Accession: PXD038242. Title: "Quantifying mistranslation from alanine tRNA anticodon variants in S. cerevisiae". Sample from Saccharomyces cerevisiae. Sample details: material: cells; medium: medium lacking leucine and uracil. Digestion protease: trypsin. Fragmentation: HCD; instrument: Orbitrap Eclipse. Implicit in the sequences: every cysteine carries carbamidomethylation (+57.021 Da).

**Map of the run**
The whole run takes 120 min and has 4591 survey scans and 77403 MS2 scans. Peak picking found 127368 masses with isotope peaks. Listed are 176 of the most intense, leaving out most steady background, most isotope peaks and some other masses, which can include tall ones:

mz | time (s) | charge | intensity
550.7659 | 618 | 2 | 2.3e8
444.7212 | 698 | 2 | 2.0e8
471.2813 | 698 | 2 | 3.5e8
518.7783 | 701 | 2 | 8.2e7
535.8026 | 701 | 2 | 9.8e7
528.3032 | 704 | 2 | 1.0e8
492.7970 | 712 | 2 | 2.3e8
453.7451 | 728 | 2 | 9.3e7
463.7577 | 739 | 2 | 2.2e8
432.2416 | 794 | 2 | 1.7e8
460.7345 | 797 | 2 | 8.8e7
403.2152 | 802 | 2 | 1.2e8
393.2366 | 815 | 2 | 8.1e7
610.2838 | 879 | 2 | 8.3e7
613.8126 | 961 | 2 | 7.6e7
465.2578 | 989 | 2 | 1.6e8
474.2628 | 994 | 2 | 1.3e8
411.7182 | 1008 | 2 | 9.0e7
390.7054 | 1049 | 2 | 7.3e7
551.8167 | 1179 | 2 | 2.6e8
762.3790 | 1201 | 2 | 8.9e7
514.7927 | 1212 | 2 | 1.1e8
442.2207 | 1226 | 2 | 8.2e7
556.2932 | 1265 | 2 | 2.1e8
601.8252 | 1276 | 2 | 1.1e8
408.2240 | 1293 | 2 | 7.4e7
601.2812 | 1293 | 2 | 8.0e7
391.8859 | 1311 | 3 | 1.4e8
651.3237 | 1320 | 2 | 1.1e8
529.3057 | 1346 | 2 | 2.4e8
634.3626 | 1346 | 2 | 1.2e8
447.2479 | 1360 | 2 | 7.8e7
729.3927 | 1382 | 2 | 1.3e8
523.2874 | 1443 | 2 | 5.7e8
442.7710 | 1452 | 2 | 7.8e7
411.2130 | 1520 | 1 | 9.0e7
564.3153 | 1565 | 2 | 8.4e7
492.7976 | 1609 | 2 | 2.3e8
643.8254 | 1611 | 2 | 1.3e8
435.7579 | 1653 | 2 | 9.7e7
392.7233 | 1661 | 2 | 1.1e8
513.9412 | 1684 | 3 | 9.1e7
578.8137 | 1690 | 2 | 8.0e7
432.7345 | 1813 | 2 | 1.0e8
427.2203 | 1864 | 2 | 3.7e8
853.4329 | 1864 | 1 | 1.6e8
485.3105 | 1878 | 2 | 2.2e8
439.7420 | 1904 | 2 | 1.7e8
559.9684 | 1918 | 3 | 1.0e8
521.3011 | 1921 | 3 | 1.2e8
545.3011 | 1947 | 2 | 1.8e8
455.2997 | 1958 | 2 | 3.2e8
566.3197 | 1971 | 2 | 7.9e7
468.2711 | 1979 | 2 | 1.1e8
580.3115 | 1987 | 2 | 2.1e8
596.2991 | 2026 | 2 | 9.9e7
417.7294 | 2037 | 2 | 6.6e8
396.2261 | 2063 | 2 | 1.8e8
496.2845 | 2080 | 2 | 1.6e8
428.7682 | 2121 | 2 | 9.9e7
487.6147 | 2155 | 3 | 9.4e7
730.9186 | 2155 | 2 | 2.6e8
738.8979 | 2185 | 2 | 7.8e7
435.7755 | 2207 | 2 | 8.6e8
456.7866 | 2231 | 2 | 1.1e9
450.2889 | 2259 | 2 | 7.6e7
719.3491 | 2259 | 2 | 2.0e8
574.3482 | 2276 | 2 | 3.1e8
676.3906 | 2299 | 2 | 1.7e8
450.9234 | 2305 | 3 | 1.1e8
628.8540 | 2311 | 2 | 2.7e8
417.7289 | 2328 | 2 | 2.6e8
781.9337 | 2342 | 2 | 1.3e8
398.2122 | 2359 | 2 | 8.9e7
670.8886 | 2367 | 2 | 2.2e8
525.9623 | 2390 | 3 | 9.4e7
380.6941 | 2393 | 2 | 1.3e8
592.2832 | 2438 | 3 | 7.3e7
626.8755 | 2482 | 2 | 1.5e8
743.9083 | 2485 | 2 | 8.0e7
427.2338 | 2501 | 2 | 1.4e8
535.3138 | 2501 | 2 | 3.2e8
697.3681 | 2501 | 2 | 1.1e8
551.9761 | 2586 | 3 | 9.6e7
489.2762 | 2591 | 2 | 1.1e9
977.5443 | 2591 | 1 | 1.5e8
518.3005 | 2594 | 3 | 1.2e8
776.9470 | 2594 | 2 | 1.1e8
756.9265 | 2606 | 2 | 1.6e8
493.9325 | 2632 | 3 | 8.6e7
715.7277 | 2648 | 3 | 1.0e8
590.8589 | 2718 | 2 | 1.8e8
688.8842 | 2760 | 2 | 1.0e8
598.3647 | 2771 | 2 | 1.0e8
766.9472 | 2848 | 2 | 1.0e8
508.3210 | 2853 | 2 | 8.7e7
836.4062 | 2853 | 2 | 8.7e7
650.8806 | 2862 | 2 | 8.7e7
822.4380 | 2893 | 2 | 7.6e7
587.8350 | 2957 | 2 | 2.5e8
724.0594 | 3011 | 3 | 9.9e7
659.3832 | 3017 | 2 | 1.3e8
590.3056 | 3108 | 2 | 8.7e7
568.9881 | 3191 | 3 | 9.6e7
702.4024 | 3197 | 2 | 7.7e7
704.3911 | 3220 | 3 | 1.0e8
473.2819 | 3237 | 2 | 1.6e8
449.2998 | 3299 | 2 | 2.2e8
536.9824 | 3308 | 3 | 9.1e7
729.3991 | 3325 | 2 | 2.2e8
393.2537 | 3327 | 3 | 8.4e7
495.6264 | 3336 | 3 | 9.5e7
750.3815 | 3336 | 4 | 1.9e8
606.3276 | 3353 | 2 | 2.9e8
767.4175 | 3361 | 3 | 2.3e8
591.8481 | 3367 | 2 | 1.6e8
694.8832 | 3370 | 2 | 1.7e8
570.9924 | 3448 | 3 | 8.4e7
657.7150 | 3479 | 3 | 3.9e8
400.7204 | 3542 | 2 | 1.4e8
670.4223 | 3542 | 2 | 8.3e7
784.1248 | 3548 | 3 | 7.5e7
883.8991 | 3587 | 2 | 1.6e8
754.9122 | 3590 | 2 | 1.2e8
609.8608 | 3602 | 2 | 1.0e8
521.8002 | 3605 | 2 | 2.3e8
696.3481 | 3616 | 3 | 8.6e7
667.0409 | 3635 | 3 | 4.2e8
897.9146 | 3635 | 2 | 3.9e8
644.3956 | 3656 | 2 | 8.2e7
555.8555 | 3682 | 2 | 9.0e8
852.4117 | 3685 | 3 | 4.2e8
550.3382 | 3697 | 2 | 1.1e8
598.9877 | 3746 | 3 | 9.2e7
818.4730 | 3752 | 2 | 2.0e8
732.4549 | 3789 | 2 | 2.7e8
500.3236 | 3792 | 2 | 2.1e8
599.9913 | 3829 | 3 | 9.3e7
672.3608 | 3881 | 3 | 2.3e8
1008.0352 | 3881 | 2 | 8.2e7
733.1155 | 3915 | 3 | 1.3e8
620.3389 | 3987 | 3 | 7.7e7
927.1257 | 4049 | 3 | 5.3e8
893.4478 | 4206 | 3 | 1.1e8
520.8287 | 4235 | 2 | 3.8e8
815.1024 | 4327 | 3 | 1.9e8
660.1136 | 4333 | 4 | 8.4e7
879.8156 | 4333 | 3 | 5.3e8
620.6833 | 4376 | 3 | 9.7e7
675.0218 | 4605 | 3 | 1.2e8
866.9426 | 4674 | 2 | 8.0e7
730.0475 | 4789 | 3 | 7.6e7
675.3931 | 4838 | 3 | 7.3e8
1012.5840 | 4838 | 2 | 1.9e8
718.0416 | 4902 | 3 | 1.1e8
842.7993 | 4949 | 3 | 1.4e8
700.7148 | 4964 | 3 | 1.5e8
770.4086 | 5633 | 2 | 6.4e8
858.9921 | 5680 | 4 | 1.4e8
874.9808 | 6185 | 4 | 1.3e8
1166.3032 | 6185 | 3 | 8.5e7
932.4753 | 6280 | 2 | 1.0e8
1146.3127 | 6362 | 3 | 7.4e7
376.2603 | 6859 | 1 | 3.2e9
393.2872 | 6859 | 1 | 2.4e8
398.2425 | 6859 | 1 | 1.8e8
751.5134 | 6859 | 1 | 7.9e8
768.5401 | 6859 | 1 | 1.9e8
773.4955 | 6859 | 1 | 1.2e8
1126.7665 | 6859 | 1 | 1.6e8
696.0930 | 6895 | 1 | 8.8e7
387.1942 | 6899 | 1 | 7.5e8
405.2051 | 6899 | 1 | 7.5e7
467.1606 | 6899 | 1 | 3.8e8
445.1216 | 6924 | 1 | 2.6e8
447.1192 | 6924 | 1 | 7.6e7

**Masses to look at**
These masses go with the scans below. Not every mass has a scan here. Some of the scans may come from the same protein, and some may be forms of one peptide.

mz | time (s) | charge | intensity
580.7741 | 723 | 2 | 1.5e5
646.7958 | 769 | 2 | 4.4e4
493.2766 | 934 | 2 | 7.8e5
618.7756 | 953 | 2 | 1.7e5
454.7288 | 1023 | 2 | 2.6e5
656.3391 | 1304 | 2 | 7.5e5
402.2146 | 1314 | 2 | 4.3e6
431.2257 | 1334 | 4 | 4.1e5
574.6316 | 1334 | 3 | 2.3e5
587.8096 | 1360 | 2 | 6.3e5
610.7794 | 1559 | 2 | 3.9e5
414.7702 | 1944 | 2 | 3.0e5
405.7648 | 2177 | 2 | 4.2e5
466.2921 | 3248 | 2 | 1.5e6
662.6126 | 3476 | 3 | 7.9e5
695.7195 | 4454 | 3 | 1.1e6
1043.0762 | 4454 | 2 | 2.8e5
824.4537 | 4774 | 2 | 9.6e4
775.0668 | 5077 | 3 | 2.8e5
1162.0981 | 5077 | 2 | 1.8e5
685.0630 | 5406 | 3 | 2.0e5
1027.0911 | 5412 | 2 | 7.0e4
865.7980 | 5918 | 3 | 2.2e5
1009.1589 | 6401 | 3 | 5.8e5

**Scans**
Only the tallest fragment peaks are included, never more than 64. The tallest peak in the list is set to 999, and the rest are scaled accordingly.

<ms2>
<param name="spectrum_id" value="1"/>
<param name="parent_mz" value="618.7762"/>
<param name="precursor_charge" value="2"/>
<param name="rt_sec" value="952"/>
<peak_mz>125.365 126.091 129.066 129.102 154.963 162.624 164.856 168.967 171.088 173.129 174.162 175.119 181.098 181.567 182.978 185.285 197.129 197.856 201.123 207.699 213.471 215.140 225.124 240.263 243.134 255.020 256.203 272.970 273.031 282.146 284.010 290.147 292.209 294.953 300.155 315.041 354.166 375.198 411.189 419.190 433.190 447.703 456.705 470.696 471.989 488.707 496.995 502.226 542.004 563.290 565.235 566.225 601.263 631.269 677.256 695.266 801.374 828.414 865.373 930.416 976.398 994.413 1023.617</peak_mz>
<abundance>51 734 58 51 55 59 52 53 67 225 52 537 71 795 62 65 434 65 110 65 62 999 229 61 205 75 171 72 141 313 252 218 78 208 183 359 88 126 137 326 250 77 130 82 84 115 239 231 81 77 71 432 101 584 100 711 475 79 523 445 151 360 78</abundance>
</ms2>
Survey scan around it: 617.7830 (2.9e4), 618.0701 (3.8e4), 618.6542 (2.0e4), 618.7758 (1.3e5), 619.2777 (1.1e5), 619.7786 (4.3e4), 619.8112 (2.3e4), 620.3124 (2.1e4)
Possible sequences: {"ELEK(ac)EM(ox)EDR": 0.99}
Source protein: Bud site selection protein 22 (BUD22, Q04347)
Fragment ions: y1 at 175.119; y2 at 290.147; y3 at 419.190; y4 at 566.225; y5 at 695.266; y6 at 865.373; y6++ at 433.190; y7 at 994.413; b2 at 243.134; y4-CH4SO at 502.226; y5-CH4SO at 631.269; y5-H2O at 677.256; y6-CH4SO at 801.374; y7-CH4SO at 930.416; y7-H2O at 976.398; y7-H2O++ at 488.707; b2-H2O at 225.124; b3-H2O at 354.166; a2 at 215.140; immonium K(ac)-NH3 at 126.091

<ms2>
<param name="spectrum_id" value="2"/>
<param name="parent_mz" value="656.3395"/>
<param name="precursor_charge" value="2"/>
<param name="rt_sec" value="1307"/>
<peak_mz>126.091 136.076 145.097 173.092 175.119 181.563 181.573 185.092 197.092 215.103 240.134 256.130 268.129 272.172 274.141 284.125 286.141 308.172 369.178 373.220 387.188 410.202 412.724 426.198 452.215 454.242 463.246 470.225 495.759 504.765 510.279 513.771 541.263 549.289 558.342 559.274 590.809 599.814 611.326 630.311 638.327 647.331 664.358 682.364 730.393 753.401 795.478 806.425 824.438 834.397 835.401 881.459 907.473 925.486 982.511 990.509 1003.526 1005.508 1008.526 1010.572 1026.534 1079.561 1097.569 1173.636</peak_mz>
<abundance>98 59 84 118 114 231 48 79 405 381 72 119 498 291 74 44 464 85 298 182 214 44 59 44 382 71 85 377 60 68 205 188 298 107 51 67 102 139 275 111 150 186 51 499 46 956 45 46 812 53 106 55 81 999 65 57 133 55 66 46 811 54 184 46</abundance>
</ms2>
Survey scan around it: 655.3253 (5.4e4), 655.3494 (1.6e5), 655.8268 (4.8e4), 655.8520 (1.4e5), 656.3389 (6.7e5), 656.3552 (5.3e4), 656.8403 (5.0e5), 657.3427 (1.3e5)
Possible sequences: unknown

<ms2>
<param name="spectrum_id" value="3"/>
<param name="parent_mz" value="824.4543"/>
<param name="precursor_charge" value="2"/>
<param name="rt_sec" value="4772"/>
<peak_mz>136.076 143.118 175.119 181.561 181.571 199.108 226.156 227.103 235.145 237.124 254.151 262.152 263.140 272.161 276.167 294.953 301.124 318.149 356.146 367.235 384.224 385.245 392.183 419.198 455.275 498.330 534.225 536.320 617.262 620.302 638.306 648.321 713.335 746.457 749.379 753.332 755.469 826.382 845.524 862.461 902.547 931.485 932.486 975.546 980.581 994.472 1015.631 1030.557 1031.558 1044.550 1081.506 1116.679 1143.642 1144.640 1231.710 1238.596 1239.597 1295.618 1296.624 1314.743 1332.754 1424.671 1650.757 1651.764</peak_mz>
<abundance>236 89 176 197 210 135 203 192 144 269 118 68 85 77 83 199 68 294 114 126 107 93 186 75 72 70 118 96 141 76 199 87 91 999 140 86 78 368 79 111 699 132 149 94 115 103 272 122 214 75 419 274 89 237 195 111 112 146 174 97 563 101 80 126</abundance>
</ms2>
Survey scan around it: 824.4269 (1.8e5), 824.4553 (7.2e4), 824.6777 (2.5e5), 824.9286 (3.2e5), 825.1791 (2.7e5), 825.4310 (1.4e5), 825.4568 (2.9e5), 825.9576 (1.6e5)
Possible sequences: {"VYEIIVESVVNEVR": 0.90}
Source protein: Transcription initiation factor IIA large subunit (TOA1, P32773)
Fragment ions: y1 at 175.119; y8 at 931.485; y9 at 1030.557; y10 at 1143.642; b2 at 263.140; b3 at 392.183; a2 at 235.145; immonium Y at 136.076; y8 isotope at 932.486

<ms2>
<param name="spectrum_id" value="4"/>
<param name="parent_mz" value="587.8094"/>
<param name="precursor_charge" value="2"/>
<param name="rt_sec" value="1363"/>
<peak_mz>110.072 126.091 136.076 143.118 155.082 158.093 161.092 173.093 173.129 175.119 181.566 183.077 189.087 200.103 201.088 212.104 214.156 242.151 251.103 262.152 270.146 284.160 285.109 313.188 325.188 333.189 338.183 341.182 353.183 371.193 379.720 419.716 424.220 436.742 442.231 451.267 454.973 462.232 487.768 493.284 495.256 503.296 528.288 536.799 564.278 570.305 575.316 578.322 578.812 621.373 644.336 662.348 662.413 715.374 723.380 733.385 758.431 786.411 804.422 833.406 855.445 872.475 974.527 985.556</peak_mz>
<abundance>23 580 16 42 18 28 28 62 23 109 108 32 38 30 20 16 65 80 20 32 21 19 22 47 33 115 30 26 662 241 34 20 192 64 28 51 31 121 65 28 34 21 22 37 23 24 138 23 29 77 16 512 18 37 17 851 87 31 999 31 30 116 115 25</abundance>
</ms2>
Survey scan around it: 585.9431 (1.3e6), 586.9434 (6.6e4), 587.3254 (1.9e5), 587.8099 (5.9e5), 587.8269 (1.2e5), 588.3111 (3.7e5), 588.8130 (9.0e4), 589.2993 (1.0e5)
Possible sequences: {"EAK(ac)AASLEASR": 0.99}
Source protein: Bud site selection protein 22 (BUD22, Q04347)
Fragment ions: y1 at 175.119; y2 at 262.152; y3 at 333.189; y4 at 462.232; y5 at 575.316; y6 at 662.348; y7 at 733.385; y8 at 804.422; y9 at 974.527; y9++ at 487.768; b2 at 201.088; b3 at 371.193; b4 at 442.231; y1-NH3 at 158.093; y6-H2O at 644.336; y7-H2O at 715.374; y8-H2O at 786.411; b2-H2O at 183.077; b3-H2O at 353.183; b4-H2O at 424.220; b5-H2O at 495.256; a2 at 173.093; int AK(ac)-CO at 214.156; int AK(ac) at 242.151; int AK(ac)A at 313.188; immonium K(ac)-NH3 at 126.091; immonium K(ac) at 143.118

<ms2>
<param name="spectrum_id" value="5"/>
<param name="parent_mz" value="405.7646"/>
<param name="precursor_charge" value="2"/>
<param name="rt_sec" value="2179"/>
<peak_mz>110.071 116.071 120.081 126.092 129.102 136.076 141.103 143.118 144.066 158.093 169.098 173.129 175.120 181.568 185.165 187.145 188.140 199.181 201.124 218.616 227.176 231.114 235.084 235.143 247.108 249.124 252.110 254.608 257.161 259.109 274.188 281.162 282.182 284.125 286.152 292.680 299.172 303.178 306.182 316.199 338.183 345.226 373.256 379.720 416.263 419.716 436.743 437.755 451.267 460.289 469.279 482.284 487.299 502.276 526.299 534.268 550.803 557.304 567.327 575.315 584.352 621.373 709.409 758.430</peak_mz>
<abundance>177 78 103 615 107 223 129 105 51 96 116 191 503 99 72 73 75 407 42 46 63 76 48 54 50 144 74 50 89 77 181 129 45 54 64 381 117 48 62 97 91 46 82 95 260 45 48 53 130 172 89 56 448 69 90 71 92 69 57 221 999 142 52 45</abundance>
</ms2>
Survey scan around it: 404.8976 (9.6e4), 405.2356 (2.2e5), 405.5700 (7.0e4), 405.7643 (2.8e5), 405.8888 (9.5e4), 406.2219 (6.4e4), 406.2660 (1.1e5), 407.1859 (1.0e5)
Possible sequences: {"IIPALQR": 0.90}
Source protein: Protein ICE2 (ICE2, P40499)
Fragment ions: y1 at 175.120; y2 at 303.178; y3 at 416.263; y4 at 487.299; y5 at 584.352; y5++ at 292.680; b2 at 227.176; y1-NH3 at 158.093; y2-NH3 at 286.152; y5-NH3 at 567.327; a2 at 199.181; int IPA at 282.182

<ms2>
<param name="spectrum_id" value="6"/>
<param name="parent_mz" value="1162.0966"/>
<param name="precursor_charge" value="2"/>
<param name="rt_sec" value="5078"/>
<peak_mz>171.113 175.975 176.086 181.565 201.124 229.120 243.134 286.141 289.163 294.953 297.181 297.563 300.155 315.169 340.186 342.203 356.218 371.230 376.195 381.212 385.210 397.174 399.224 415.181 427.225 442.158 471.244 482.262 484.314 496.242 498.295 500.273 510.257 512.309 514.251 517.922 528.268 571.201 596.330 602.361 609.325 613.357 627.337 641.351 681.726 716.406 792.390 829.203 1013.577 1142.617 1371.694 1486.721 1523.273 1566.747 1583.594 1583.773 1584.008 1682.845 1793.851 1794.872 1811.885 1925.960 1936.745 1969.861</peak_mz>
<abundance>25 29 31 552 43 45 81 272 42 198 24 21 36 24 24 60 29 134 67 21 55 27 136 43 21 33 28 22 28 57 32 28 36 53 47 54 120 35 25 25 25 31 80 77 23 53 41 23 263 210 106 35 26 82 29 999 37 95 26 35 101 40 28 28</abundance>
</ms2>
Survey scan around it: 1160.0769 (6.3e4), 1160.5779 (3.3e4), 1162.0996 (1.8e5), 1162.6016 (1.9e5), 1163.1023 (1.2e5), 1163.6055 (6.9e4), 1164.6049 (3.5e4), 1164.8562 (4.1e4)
Possible sequences: {"GLDIIEVPDNDEPSLNLLSGGR": 0.99}
Source protein: U3 small nucleolar RNA-associated protein 13 (UTP13, Q05946)
Fragment ions: y3 at 289.163; y4 at 376.195; y6 at 602.361; y7 at 716.406; y10 at 1013.577; y11 at 1142.617; y13 at 1371.694; y14 at 1486.721; y15 at 1583.773; y15++ at 792.390; y16 at 1682.845; y17 at 1811.885; b2 at 171.113; b3 at 286.141; b4 at 399.224; b5 at 512.309; b6 at 641.351; y15-NH3 at 1566.747; b4-H2O at 381.212; a4 at 371.230; a5 at 484.314; a6 at 613.357; int SL at 201.124; int LD at 229.120; int IE at 243.134; int SLN at 315.169; int LDI at 342.203; int IIE at 356.218; int PDND at 442.158; int DIIE at 471.244; int PDNDE at 571.201

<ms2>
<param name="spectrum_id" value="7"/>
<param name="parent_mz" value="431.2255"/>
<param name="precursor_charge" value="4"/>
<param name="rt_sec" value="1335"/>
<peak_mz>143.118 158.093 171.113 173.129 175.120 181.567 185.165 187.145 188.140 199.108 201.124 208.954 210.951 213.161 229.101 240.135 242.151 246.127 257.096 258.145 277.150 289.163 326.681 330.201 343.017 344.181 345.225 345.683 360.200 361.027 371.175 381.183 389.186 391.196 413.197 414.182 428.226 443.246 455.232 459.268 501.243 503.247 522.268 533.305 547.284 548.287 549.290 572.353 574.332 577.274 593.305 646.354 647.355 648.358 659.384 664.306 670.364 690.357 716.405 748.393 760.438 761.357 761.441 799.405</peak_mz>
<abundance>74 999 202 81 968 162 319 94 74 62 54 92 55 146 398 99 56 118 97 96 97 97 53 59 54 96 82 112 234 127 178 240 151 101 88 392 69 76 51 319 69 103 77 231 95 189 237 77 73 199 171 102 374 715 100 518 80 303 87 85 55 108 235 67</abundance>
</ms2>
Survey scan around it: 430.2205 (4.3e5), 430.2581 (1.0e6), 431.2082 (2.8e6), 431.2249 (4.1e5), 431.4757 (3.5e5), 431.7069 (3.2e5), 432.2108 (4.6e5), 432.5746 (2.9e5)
Possible sequences: {"K(ac)CLHTLQEHTSAVR": 0.85, "(ac)-KCLHTLQEHTSAVR": 0.05}
Localization is not certain.
Source protein: U3 small nucleolar RNA-associated protein 13 (UTP13, Q05946)
Fragment ions (first sequence): y1 at 175.120; y3 at 345.225; y5 at 533.305; y6 at 670.364; y7 at 799.405; y1-NH3 at 158.093; y6-H2O++ at 326.681; y8-H2O++ at 455.232; a1 at 143.118; int SAV-H2O at 240.135; int SAV at 258.145

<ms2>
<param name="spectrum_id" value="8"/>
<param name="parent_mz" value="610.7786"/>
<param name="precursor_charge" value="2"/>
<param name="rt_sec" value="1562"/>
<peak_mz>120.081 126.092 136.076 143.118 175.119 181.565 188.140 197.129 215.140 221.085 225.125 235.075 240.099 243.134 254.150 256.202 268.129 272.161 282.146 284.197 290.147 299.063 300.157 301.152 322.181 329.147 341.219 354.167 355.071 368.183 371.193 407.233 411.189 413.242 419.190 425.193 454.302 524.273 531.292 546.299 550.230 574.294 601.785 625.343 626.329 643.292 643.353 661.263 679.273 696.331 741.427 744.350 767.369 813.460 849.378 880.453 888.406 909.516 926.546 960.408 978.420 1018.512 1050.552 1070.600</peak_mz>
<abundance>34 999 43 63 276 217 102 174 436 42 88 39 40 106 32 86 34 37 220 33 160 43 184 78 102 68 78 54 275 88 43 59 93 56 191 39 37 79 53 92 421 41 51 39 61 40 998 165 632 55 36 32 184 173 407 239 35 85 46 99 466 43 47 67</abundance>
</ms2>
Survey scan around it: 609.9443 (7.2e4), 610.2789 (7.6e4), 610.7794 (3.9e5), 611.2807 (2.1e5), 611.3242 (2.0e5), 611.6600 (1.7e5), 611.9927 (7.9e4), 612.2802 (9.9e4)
Compared with scan 1, the neutral mass is about 16.00 Da lighter. Recurring here: scan 1's b2, y1, y2 and y3. Shifted by that mass, divided by the ion's charge: scan 1's y4 to 550.230, y5 to 679.273, y6 to 849.378, y6++ to 425.193, y7 to 978.420.
Possible sequences: {"ELEK(ac)EMEDR": 0.99}
Source protein: Bud site selection protein 22 (BUD22, Q04347)
Fragment ions: y1 at 175.119; y2 at 290.147; y3 at 419.190; y4 at 550.230; y5 at 679.273; y6 at 849.378; y6++ at 425.193; y7 at 978.420; b2 at 243.134; y5-H2O at 661.263; y7-H2O at 960.408; b2-H2O at 225.125; b3-H2O at 354.167; b4-H2O at 524.273; a2 at 215.140; int LEK(ac) at 413.242; immonium K(ac)-NH3 at 126.092; immonium K(ac) at 143.118

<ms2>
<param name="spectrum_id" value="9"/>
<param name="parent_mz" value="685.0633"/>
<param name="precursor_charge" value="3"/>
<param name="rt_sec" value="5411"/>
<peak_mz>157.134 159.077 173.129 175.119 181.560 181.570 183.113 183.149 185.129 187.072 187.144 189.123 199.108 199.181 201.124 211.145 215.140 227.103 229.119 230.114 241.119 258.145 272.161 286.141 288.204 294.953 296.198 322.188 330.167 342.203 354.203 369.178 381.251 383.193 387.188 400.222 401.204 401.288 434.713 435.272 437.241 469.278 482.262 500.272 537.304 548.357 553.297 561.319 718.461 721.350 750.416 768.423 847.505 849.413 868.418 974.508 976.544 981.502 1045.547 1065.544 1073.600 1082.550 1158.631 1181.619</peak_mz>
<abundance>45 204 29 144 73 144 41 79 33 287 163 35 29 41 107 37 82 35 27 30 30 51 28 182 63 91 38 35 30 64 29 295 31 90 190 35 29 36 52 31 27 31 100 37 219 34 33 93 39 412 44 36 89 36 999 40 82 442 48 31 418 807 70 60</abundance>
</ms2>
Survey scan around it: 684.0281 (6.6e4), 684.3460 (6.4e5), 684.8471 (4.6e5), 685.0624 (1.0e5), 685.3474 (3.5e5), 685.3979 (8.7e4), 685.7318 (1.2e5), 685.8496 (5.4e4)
Possible sequences: {"ALANPSITLVPEEK(ac)ILFR": 0.99}
Source protein: Dihydroxyacetone kinase 1 (DAK1, P54838)
Fragment ions: y1 at 175.119; y2 at 322.188; y3 at 435.272; y4 at 548.357; y5 at 718.461; y6 at 847.505; y7 at 976.544; y8 at 1073.600; y8++ at 537.304; b2 at 185.129; b8 at 768.423; b8-H2O at 750.416; a2 at 157.134

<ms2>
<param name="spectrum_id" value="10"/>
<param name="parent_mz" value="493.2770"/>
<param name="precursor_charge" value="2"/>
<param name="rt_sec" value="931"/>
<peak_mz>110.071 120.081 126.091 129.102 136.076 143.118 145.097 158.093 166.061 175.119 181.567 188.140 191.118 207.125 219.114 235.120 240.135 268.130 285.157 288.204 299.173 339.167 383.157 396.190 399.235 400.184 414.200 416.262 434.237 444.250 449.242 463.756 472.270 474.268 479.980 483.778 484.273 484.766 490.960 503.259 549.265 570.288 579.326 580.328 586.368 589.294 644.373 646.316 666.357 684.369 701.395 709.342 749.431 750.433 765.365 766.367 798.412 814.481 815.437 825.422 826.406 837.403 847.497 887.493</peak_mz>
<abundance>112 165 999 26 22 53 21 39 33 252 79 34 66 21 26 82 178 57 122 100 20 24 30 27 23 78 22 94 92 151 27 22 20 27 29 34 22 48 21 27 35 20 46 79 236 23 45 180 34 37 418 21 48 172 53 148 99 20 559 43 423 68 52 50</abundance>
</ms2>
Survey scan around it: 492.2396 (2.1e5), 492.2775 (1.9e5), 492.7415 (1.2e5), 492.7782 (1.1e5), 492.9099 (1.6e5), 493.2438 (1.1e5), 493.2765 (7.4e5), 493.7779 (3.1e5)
Possible sequences: {"K(ac)NDK(ac)QLR": 0.90}
Source protein: Protein ICE2 (ICE2, P40499)
Fragment ions: y1 at 175.119; y2 at 288.204; y3 at 416.262; y4 at 586.368; y5 at 701.395; y6 at 815.437; b2 at 285.157; b3 at 400.184; b4 at 570.288; y1-NH3 at 158.093; y3-NH3 at 399.235; y5-NH3 at 684.369; y6-NH3 at 798.412; b2-NH3 at 268.130; b3-NH3 at 383.157; a1 at 143.118; parent-H2O++ at 484.273; parent-NH3++ at 484.766; int DK(ac)Q at 414.200; immonium K(ac)-NH3 at 126.091

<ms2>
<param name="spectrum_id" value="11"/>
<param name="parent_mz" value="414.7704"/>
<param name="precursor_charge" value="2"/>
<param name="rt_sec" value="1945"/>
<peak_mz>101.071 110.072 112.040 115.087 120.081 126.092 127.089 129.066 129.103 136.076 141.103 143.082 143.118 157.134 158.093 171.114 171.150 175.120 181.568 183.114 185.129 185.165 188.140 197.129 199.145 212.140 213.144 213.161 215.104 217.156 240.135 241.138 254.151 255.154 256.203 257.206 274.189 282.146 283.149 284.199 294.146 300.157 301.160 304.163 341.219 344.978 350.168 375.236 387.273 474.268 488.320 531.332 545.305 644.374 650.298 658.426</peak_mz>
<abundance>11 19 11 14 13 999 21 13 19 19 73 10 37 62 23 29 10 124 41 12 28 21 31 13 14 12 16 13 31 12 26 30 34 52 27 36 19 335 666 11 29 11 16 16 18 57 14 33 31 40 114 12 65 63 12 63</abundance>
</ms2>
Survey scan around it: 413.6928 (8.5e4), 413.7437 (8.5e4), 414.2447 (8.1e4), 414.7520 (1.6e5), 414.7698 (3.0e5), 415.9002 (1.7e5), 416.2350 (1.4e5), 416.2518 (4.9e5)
Possible sequences: {"VAK(ac)LSIR": 0.45}
Source protein: Conserved protein (SOV1, A6ZMC5), if the peptide is right
Fragment ions: y1 at 175.120; y3 at 375.236; y4 at 488.320; y5 at 658.426; b2 at 171.114; b3 at 341.219; y1-NH3 at 158.093; a2 at 143.118; immonium K(ac)-NH3 at 126.092

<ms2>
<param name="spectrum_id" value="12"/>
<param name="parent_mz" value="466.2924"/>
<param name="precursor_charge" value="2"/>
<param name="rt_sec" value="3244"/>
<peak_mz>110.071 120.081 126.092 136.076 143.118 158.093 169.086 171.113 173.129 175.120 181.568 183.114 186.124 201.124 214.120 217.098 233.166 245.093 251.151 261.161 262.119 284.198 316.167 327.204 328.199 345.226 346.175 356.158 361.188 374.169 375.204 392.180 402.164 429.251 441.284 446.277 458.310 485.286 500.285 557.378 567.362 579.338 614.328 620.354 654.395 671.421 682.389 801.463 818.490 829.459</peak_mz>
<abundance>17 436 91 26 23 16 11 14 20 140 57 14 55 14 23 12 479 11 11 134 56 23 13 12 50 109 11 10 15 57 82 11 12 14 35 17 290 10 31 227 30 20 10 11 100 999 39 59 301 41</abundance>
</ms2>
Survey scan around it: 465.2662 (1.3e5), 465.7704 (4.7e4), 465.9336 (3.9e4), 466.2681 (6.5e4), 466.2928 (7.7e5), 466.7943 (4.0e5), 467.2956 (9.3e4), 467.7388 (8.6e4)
Possible sequences: {"LFNVLK(ac)R": 0.99}
Source protein: U3 small nucleolar RNA-associated protein 13 (UTP13, Q05946)
Fragment ions: y1 at 175.120; y2 at 345.226; y3 at 458.310; y4 at 557.378; y5 at 671.421; y6 at 818.490; b2 at 261.161; b3 at 375.204; y1-NH3 at 158.093; y2-NH3 at 328.199; y3-NH3 at 441.284; y5-NH3 at 654.395; y6-NH3 at 801.463; a2 at 233.166; int NV-CO at 186.124; int NV at 214.120; int FN at 262.119; int LK(ac) at 284.198; int NVL at 327.204; int FNV at 361.188; immonium F at 120.081; immonium K(ac)-NH3 at 126.092; immonium K(ac) at 143.118

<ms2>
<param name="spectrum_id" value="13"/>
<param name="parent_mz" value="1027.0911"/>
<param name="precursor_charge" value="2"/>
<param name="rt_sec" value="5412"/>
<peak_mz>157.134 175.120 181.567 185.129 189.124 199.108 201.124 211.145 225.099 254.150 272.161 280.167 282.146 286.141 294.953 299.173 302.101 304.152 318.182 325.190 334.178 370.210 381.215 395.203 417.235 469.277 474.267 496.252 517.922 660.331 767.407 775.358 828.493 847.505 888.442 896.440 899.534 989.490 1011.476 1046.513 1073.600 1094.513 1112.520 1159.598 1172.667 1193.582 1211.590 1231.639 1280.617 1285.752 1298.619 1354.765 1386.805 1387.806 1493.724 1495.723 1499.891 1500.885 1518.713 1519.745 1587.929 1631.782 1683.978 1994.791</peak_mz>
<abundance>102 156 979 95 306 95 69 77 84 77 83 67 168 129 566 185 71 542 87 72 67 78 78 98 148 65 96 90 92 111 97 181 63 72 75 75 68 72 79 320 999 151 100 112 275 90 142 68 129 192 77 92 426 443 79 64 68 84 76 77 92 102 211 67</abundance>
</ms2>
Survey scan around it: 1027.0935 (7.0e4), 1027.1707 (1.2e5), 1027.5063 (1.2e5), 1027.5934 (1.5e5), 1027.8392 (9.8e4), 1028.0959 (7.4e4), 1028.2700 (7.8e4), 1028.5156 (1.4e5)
The same neutral mass as scan 9, at another charge and at about the same time. Shared peaks include that scan's b2, y1, y6 and y8.
Possible sequences: {"ALANPSITLVPEEK(ac)ILFR": 0.90, "ALNAPSITLVPEEK(ac)ILFR": 0.10}
The peaks leave doubt about the order of one residue pair.
Source protein: Dihydroxyacetone kinase 1 (DAK1, P54838)
Fragment ions (first sequence): y1 at 175.120; y6 at 847.505; y8 at 1073.600; y9 at 1172.667; y10 at 1285.752; y11 at 1386.805; y12 at 1499.891; y14 at 1683.978; b2 at 185.129; b4 at 370.210; a2 at 157.134; int LAN at 299.173; y11 isotope at 1387.806; y12 isotope at 1500.885

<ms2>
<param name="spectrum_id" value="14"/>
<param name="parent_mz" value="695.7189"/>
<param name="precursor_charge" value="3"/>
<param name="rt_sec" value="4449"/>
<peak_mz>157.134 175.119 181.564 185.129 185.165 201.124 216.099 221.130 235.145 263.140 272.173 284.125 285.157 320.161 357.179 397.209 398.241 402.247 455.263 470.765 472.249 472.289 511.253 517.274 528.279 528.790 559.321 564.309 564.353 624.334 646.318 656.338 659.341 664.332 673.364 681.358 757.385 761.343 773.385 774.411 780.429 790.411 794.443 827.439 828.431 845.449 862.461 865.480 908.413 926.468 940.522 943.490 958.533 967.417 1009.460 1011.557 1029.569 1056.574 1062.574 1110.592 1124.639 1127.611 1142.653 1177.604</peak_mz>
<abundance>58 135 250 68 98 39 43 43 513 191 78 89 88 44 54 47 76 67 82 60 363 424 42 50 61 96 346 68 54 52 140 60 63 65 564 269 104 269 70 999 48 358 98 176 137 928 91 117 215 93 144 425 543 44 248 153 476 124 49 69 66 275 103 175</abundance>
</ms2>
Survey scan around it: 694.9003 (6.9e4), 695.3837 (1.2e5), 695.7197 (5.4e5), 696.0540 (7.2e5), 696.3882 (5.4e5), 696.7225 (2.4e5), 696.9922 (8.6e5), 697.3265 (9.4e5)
Possible sequences: {"YVGPELNK(ac)LALATNSPSLR": 0.99}
Source protein: U3 small nucleolar RNA-associated protein 13 (UTP13, Q05946)
Fragment ions: y1 at 175.119; y4 at 472.289; y5 at 559.321; y6 at 673.364; y7 at 774.411; y8 at 845.449; y9 at 958.533; y10 at 1029.569; y11 at 1142.653; b2 at 263.140; b3 at 320.161; b6 at 659.341; b7 at 773.385; b8 at 943.490; b8++ at 472.249; b9 at 1056.574; b9++ at 528.790; b10 at 1127.611; b10++ at 564.309; y4-NH3 at 455.263; y6-NH3 at 656.338; y7-NH3 at 757.385; y8-H2O at 827.439; y9-H2O at 940.522; y9-H2O++ at 470.765; y10-H2O at 1011.557; y11-H2O at 1124.639; b8-NH3 at 926.468; b10-NH3 at 1110.592; a2 at 235.145; int LA-CO at 157.134; int LA at 185.129; int SL at 201.124; int TN at 216.099; int GPE at 284.125; int NK(ac) at 285.157; int ELN at 357.179; int GPEL at 397.209; int LNK(ac) at 398.241; int PELNK(ac) at 624.334

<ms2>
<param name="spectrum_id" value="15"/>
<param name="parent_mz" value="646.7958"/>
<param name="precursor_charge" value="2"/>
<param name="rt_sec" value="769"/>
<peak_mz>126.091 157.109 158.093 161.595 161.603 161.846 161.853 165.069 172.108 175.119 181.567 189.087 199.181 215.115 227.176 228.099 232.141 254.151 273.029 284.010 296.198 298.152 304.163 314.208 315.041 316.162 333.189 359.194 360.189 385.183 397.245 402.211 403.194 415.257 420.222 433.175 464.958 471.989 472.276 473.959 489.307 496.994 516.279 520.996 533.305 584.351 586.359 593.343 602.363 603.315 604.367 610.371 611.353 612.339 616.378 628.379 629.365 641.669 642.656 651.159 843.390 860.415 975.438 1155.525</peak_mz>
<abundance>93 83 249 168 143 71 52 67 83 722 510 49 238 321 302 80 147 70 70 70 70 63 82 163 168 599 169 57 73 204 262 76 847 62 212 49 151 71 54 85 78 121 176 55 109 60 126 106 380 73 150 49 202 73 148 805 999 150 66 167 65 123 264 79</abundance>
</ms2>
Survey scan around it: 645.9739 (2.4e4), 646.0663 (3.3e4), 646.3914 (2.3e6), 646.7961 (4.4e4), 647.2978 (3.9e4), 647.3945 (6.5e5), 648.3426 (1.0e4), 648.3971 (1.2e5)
Possible sequences: none found

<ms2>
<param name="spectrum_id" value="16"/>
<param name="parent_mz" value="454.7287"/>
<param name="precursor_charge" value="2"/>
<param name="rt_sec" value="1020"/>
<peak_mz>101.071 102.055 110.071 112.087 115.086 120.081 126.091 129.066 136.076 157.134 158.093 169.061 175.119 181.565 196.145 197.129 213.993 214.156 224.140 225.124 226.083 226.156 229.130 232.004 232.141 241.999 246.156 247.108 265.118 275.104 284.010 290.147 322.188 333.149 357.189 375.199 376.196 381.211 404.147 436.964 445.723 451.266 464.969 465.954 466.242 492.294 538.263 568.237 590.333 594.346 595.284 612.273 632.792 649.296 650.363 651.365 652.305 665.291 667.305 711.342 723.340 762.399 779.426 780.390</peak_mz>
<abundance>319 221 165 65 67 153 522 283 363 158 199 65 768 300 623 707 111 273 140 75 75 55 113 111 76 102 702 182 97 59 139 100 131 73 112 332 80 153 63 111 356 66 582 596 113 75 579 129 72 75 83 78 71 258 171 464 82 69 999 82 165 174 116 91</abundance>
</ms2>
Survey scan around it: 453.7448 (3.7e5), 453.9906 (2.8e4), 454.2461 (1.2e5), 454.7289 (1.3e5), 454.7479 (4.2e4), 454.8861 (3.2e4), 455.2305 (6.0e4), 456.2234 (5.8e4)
Possible sequences: {"QIEYEAR": 0.99}
Source protein: Bud site selection protein 22 (BUD22, Q04347)
Fragment ions: y1 at 175.119; y2 at 246.156; y3 at 375.199; y4 at 538.263; y5 at 667.305; y6 at 780.390; y1-NH3 at 158.093; y2-NH3 at 229.130; y3-H2O at 357.189; y5-H2O at 649.296; b2-H2O at 224.140; b2-NH3 at 225.124; a1 at 101.071; a2 at 214.156; parent-H2O++ at 445.723; immonium E at 102.055; immonium R-NH3 at 112.087; immonium Y at 136.076

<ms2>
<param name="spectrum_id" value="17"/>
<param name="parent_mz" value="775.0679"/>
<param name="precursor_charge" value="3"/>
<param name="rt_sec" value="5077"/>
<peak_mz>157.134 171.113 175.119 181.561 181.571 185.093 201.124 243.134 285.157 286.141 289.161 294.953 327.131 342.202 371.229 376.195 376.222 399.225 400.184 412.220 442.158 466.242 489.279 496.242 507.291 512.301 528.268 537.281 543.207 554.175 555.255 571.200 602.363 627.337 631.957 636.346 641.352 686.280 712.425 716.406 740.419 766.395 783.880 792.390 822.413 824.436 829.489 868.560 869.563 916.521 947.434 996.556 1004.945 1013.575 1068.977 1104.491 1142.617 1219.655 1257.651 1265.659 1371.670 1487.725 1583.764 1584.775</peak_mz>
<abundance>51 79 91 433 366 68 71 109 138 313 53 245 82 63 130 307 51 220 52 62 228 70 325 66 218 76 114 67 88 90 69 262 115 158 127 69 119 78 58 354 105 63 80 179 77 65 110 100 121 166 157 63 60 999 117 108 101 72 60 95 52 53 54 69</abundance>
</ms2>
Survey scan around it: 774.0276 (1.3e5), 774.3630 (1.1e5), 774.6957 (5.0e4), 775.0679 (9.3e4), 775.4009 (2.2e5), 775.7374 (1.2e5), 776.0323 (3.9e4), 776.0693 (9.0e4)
The same neutral mass as scan 6, in a different charge state and at about the same time. The peaks in common include scan 6's y3, y4, y6, y7, y10, y11, y15 and y15++.
Possible sequences: {"GLDIIEVPDNDEPSLNLLSGGR": 0.99}
Source protein: U3 small nucleolar RNA-associated protein 13 (UTP13, Q05946)
Fragment ions: y1 at 175.119; y3 at 289.161; y4 at 376.195; y5 at 489.279; y6 at 602.363; y7 at 716.406; y8 at 829.489; y9 at 916.521; y10 at 1013.575; y10++ at 507.291; y11 at 1142.617; y12 at 1257.651; y15 at 1583.764; y15++ at 792.390; b2 at 171.113; b3 at 286.141; b4 at 399.225; b6 at 641.352; b7 at 740.419; y10-NH3 at 996.556; y15-NH3++ at 783.880; a4 at 371.229; a7 at 712.425; int PS at 185.093; int SL at 201.124; int IE at 243.134; int PDN at 327.131; int LDI at 342.202; int PSLN at 412.220; int PDND at 442.158; int PDNDE at 571.200; y15 isotope at 1584.775

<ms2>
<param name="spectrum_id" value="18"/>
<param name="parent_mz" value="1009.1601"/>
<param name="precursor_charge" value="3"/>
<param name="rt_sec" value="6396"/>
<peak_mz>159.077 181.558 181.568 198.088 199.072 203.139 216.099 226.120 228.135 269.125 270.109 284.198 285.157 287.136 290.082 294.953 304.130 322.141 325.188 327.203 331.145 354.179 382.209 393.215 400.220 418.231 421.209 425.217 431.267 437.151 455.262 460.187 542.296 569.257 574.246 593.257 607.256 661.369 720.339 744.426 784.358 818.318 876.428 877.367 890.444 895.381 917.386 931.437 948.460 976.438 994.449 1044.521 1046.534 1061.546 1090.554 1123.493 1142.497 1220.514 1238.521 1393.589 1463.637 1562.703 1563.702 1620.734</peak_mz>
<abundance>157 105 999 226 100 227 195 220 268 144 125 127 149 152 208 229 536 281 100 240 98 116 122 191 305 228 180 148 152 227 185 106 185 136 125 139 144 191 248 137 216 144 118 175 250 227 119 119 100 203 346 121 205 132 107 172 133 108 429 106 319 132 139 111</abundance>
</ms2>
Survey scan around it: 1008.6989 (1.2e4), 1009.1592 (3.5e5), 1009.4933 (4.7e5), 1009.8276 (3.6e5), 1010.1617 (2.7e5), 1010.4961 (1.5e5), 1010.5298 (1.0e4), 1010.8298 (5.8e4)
Possible sequences: {"ASYVGDSSQVEDPGAVGLCEFLK(ac)GVQSAL": 0.90}
Source protein: Dihydroxyacetone kinase 1 (DAK1, P54838)
Fragment ions: y2 at 203.139; y4 at 418.231; y7 at 744.426; b2 at 159.077; b3 at 322.141; b4 at 421.209; b6 at 593.257; b9 at 895.381; b10 at 994.449; b11 at 1123.493; b12 at 1238.521; b15 at 1463.637; b16 at 1562.703; y4-H2O at 400.220; b3-H2O at 304.130; b9-H2O at 877.367; b10-H2O at 976.438; b12-H2O at 1220.514; a4 at 393.215; int PGA at 226.120; int GAV at 228.135; int QSA-H2O at 269.125; int DPG at 270.109; int GVQ at 285.157; int QSA at 287.136; int PGAV at 325.188; int K(ac)GV at 327.203; int GLC at 331.145; int PGAVG at 382.209; int FLK(ac) at 431.267; int CEF at 437.151; int K(ac)GVQ at 455.262; int GLCE at 460.187; b16 isotope at 1563.702

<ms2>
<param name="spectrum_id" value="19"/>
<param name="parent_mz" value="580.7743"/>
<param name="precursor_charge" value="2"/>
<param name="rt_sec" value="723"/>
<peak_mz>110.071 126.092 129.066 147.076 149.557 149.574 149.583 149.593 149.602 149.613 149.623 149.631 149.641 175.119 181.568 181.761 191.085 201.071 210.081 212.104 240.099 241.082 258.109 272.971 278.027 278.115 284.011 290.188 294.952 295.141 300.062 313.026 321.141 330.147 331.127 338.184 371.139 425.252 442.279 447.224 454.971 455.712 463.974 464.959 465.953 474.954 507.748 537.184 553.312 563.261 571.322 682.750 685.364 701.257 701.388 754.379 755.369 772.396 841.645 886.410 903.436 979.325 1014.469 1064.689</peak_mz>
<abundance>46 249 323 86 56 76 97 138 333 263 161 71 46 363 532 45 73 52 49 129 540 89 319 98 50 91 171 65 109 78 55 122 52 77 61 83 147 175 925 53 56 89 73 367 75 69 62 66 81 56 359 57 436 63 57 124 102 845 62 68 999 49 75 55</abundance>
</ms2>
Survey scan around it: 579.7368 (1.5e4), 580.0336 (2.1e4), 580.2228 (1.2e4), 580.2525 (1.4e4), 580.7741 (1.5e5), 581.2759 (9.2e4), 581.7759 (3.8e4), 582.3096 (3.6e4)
Possible sequences: {"EQMSNEPK(ac)R": 0.99}
Source protein: Bud site selection protein 22 (BUD22, Q04347)
Fragment ions: y1 at 175.119; y3 at 442.279; y4 at 571.322; y5 at 685.364; y6 at 772.396; y7 at 903.436; b2 at 258.109; y3-NH3 at 425.252; y4-H2O at 553.312; y6-NH3 at 755.369; y7-NH3 at 886.410; y8-NH3 at 1014.469; b2-H2O at 240.099; b2-NH3 at 241.082; b3-H2O at 371.139; b6-H2O at 701.257; int SNE at 331.127; immonium K(ac)-NH3 at 126.092

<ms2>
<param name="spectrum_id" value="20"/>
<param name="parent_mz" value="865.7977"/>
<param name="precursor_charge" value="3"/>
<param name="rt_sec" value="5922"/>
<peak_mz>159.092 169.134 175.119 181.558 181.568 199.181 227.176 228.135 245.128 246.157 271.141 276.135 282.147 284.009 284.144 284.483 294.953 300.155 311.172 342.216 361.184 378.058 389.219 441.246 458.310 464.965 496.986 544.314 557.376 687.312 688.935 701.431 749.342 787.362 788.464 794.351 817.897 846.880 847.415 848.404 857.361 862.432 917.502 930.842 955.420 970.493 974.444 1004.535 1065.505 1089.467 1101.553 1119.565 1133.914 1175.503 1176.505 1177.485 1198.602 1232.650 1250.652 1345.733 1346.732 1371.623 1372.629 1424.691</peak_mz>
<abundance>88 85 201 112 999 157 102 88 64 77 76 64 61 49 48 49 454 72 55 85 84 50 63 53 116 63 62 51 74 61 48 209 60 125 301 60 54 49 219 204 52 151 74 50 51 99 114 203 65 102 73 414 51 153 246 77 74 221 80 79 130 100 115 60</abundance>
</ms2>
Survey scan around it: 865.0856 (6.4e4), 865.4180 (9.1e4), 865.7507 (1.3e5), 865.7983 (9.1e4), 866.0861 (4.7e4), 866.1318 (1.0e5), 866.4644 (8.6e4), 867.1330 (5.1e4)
Possible sequences: {"IIYTAGGDAIFQLIDSESGSVLK(ac)R": 0.99}
Source protein: U3 small nucleolar RNA-associated protein 13 (UTP13, Q05946)
Fragment ions: y1 at 175.119; y3 at 458.310; y4 at 557.376; y6 at 701.431; y7 at 788.464; y8 at 917.502; y9 at 1004.535; y10 at 1119.565; y11 at 1232.650; y12 at 1345.733; b2 at 227.176; b9 at 862.432; b12 at 1250.652; y6-H2O++ at 342.216; y10-H2O at 1101.553; b5-H2O at 544.314; a2 at 199.181; int DAI at 300.155; int IFQ at 389.219; y12 isotope at 1346.732

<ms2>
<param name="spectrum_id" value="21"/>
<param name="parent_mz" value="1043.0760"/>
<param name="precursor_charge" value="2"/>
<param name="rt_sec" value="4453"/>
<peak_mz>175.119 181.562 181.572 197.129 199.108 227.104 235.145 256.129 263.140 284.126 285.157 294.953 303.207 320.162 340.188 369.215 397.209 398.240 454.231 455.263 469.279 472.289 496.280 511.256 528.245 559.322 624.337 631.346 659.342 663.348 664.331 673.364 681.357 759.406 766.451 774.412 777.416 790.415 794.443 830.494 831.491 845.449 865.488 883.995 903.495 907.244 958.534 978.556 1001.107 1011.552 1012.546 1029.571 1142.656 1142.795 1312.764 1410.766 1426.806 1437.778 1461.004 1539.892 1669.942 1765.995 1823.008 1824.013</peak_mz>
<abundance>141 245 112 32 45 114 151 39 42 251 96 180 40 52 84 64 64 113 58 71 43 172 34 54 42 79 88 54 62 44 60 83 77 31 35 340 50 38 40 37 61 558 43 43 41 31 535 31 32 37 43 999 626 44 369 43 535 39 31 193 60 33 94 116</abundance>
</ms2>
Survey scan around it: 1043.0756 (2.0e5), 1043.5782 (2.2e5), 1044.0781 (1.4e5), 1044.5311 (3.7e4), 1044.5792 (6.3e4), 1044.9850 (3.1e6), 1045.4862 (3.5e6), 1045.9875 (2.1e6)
Same neutral mass as scan 14, in a different charge state and at about the same time. Recurring here: scan 14's y4, y5, y6, y7, y8, y9, y10 and y11.
Possible sequences: {"YVGPELNK(ac)LALATNSPSLR": 0.99}
Source protein: U3 small nucleolar RNA-associated protein 13 (UTP13, Q05946)
Fragment ions: y1 at 175.119; y4 at 472.289; y5 at 559.322; y6 at 673.364; y7 at 774.412; y8 at 845.449; y9 at 958.534; y10 at 1029.571; y11 at 1142.656; y12 at 1312.764; y13 at 1426.806; y14 at 1539.892; y16 at 1765.995; y17 at 1823.008; b2 at 263.140; b3 at 320.162; b6 at 659.342; y4-NH3 at 455.263; y10-H2O at 1011.552; y10-NH3 at 1012.546; y17-NH3++ at 903.495; b5-H2O at 528.245; a2 at 235.145; a6 at 631.346; int PE-CO at 199.108; int PE at 227.104; int GPE at 284.126; int NK(ac) at 285.157; int PEL at 340.188; int GPEL at 397.209; int LNK(ac) at 398.240; int PELN at 454.231; int NK(ac)LA at 469.279; int PELNK(ac) at 624.337; y17 isotope at 1824.013

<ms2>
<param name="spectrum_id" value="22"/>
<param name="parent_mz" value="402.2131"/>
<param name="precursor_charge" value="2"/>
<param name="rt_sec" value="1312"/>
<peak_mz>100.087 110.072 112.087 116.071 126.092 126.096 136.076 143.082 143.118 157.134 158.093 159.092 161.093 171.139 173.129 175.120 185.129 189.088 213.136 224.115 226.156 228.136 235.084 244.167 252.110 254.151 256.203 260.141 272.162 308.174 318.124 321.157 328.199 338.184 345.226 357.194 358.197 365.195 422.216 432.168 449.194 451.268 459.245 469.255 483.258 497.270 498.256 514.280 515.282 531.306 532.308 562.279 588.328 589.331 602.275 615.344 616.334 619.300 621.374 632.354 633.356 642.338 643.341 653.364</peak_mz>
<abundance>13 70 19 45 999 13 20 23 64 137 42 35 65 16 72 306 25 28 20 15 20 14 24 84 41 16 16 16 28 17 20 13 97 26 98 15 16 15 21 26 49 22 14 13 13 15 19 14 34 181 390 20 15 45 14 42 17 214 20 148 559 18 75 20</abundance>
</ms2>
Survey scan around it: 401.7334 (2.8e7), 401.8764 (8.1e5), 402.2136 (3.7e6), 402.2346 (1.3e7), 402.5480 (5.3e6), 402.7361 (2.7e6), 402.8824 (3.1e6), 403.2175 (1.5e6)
Possible sequences: {"ALGINCR": 0.95}
Source protein: Dihydroxyacetone kinase 1 (DAK1, P54838)
Fragment ions: y1 at 175.120; y3 at 449.194; y4 at 562.279; y5 at 619.300; b2 at 185.129; y1-NH3 at 158.093; y2-NH3 at 318.124; y3-NH3 at 432.168; y5-NH3 at 602.275; b5-H2O at 451.268; a2 at 157.134; immonium R-NH3 at 112.087

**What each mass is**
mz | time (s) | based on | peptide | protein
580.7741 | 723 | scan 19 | EQMSNEPK(ac)R | BUD22
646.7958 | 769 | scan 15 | not assigned | -
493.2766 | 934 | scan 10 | K(ac)NDK(ac)QLR | ICE2
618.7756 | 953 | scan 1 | ELEK(ac)EM(ox)EDR | BUD22
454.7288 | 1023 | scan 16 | QIEYEAR | BUD22
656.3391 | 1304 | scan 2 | not assigned | -
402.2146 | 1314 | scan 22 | ALGINCR | DAK1
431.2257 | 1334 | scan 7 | K(ac)CLHTLQEHTSAVR (site uncertain) | UTP13
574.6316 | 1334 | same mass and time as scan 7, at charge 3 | K(ac)CLHTLQEHTSAVR (site uncertain) | UTP13
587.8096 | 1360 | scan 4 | EAK(ac)AASLEASR | BUD22
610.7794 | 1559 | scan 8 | ELEK(ac)EMEDR | BUD22
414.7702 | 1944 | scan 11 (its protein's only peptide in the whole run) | VAK(ac)LSIR (only a guess) | SOV1, if the peptide is right (rests on one peptide)
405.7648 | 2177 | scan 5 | IIPALQR | ICE2
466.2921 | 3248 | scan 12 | LFNVLK(ac)R | UTP13
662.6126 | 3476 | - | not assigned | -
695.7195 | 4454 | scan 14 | YVGPELNK(ac)LALATNSPSLR | UTP13
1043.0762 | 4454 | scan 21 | YVGPELNK(ac)LALATNSPSLR | UTP13
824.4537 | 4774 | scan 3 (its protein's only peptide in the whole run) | VYEIIVESVVNEVR | TOA1 (rests on one peptide)
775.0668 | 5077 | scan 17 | GLDIIEVPDNDEPSLNLLSGGR | UTP13
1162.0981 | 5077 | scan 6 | GLDIIEVPDNDEPSLNLLSGGR | UTP13
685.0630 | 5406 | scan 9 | ALANPSITLVPEEK(ac)ILFR | DAK1
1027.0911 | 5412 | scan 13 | ALANPSITLVPEEK(ac)ILFR | DAK1
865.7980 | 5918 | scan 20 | IIYTAGGDAIFQLIDSESGSVLK(ac)R | UTP13
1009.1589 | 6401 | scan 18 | ASYVGDSSQVEDPGAVGLCEFLK(ac)GVQSAL | DAK1

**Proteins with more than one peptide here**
- Scans 1, 4, 8, 16 and 19: 4 peptides of Bud site selection protein 22 (BUD22, Q04347). These scans cover residues 399-407, 434-442, 446-452 and 457-467 of its 519 residues.
- Scans 5 and 10: 2 peptides of Protein ICE2 (ICE2, P40499). These scans cover residues 396-409 of its 491 residues.
- Scans 6, 7, 12, 14, 17, 20 and 21: 5 peptides of U3 small nucleolar RNA-associated protein 13 (UTP13, Q05946). These scans cover residues 181-216, 257-280, 345-363 and 694-700 of its 817 residues.
- Scans 9, 13, 18 and 22: 3 peptides of Dihydroxyacetone kinase 1 (DAK1, P54838). These scans cover residues 20-37, 121-127 and 556-584 of its 584 residues.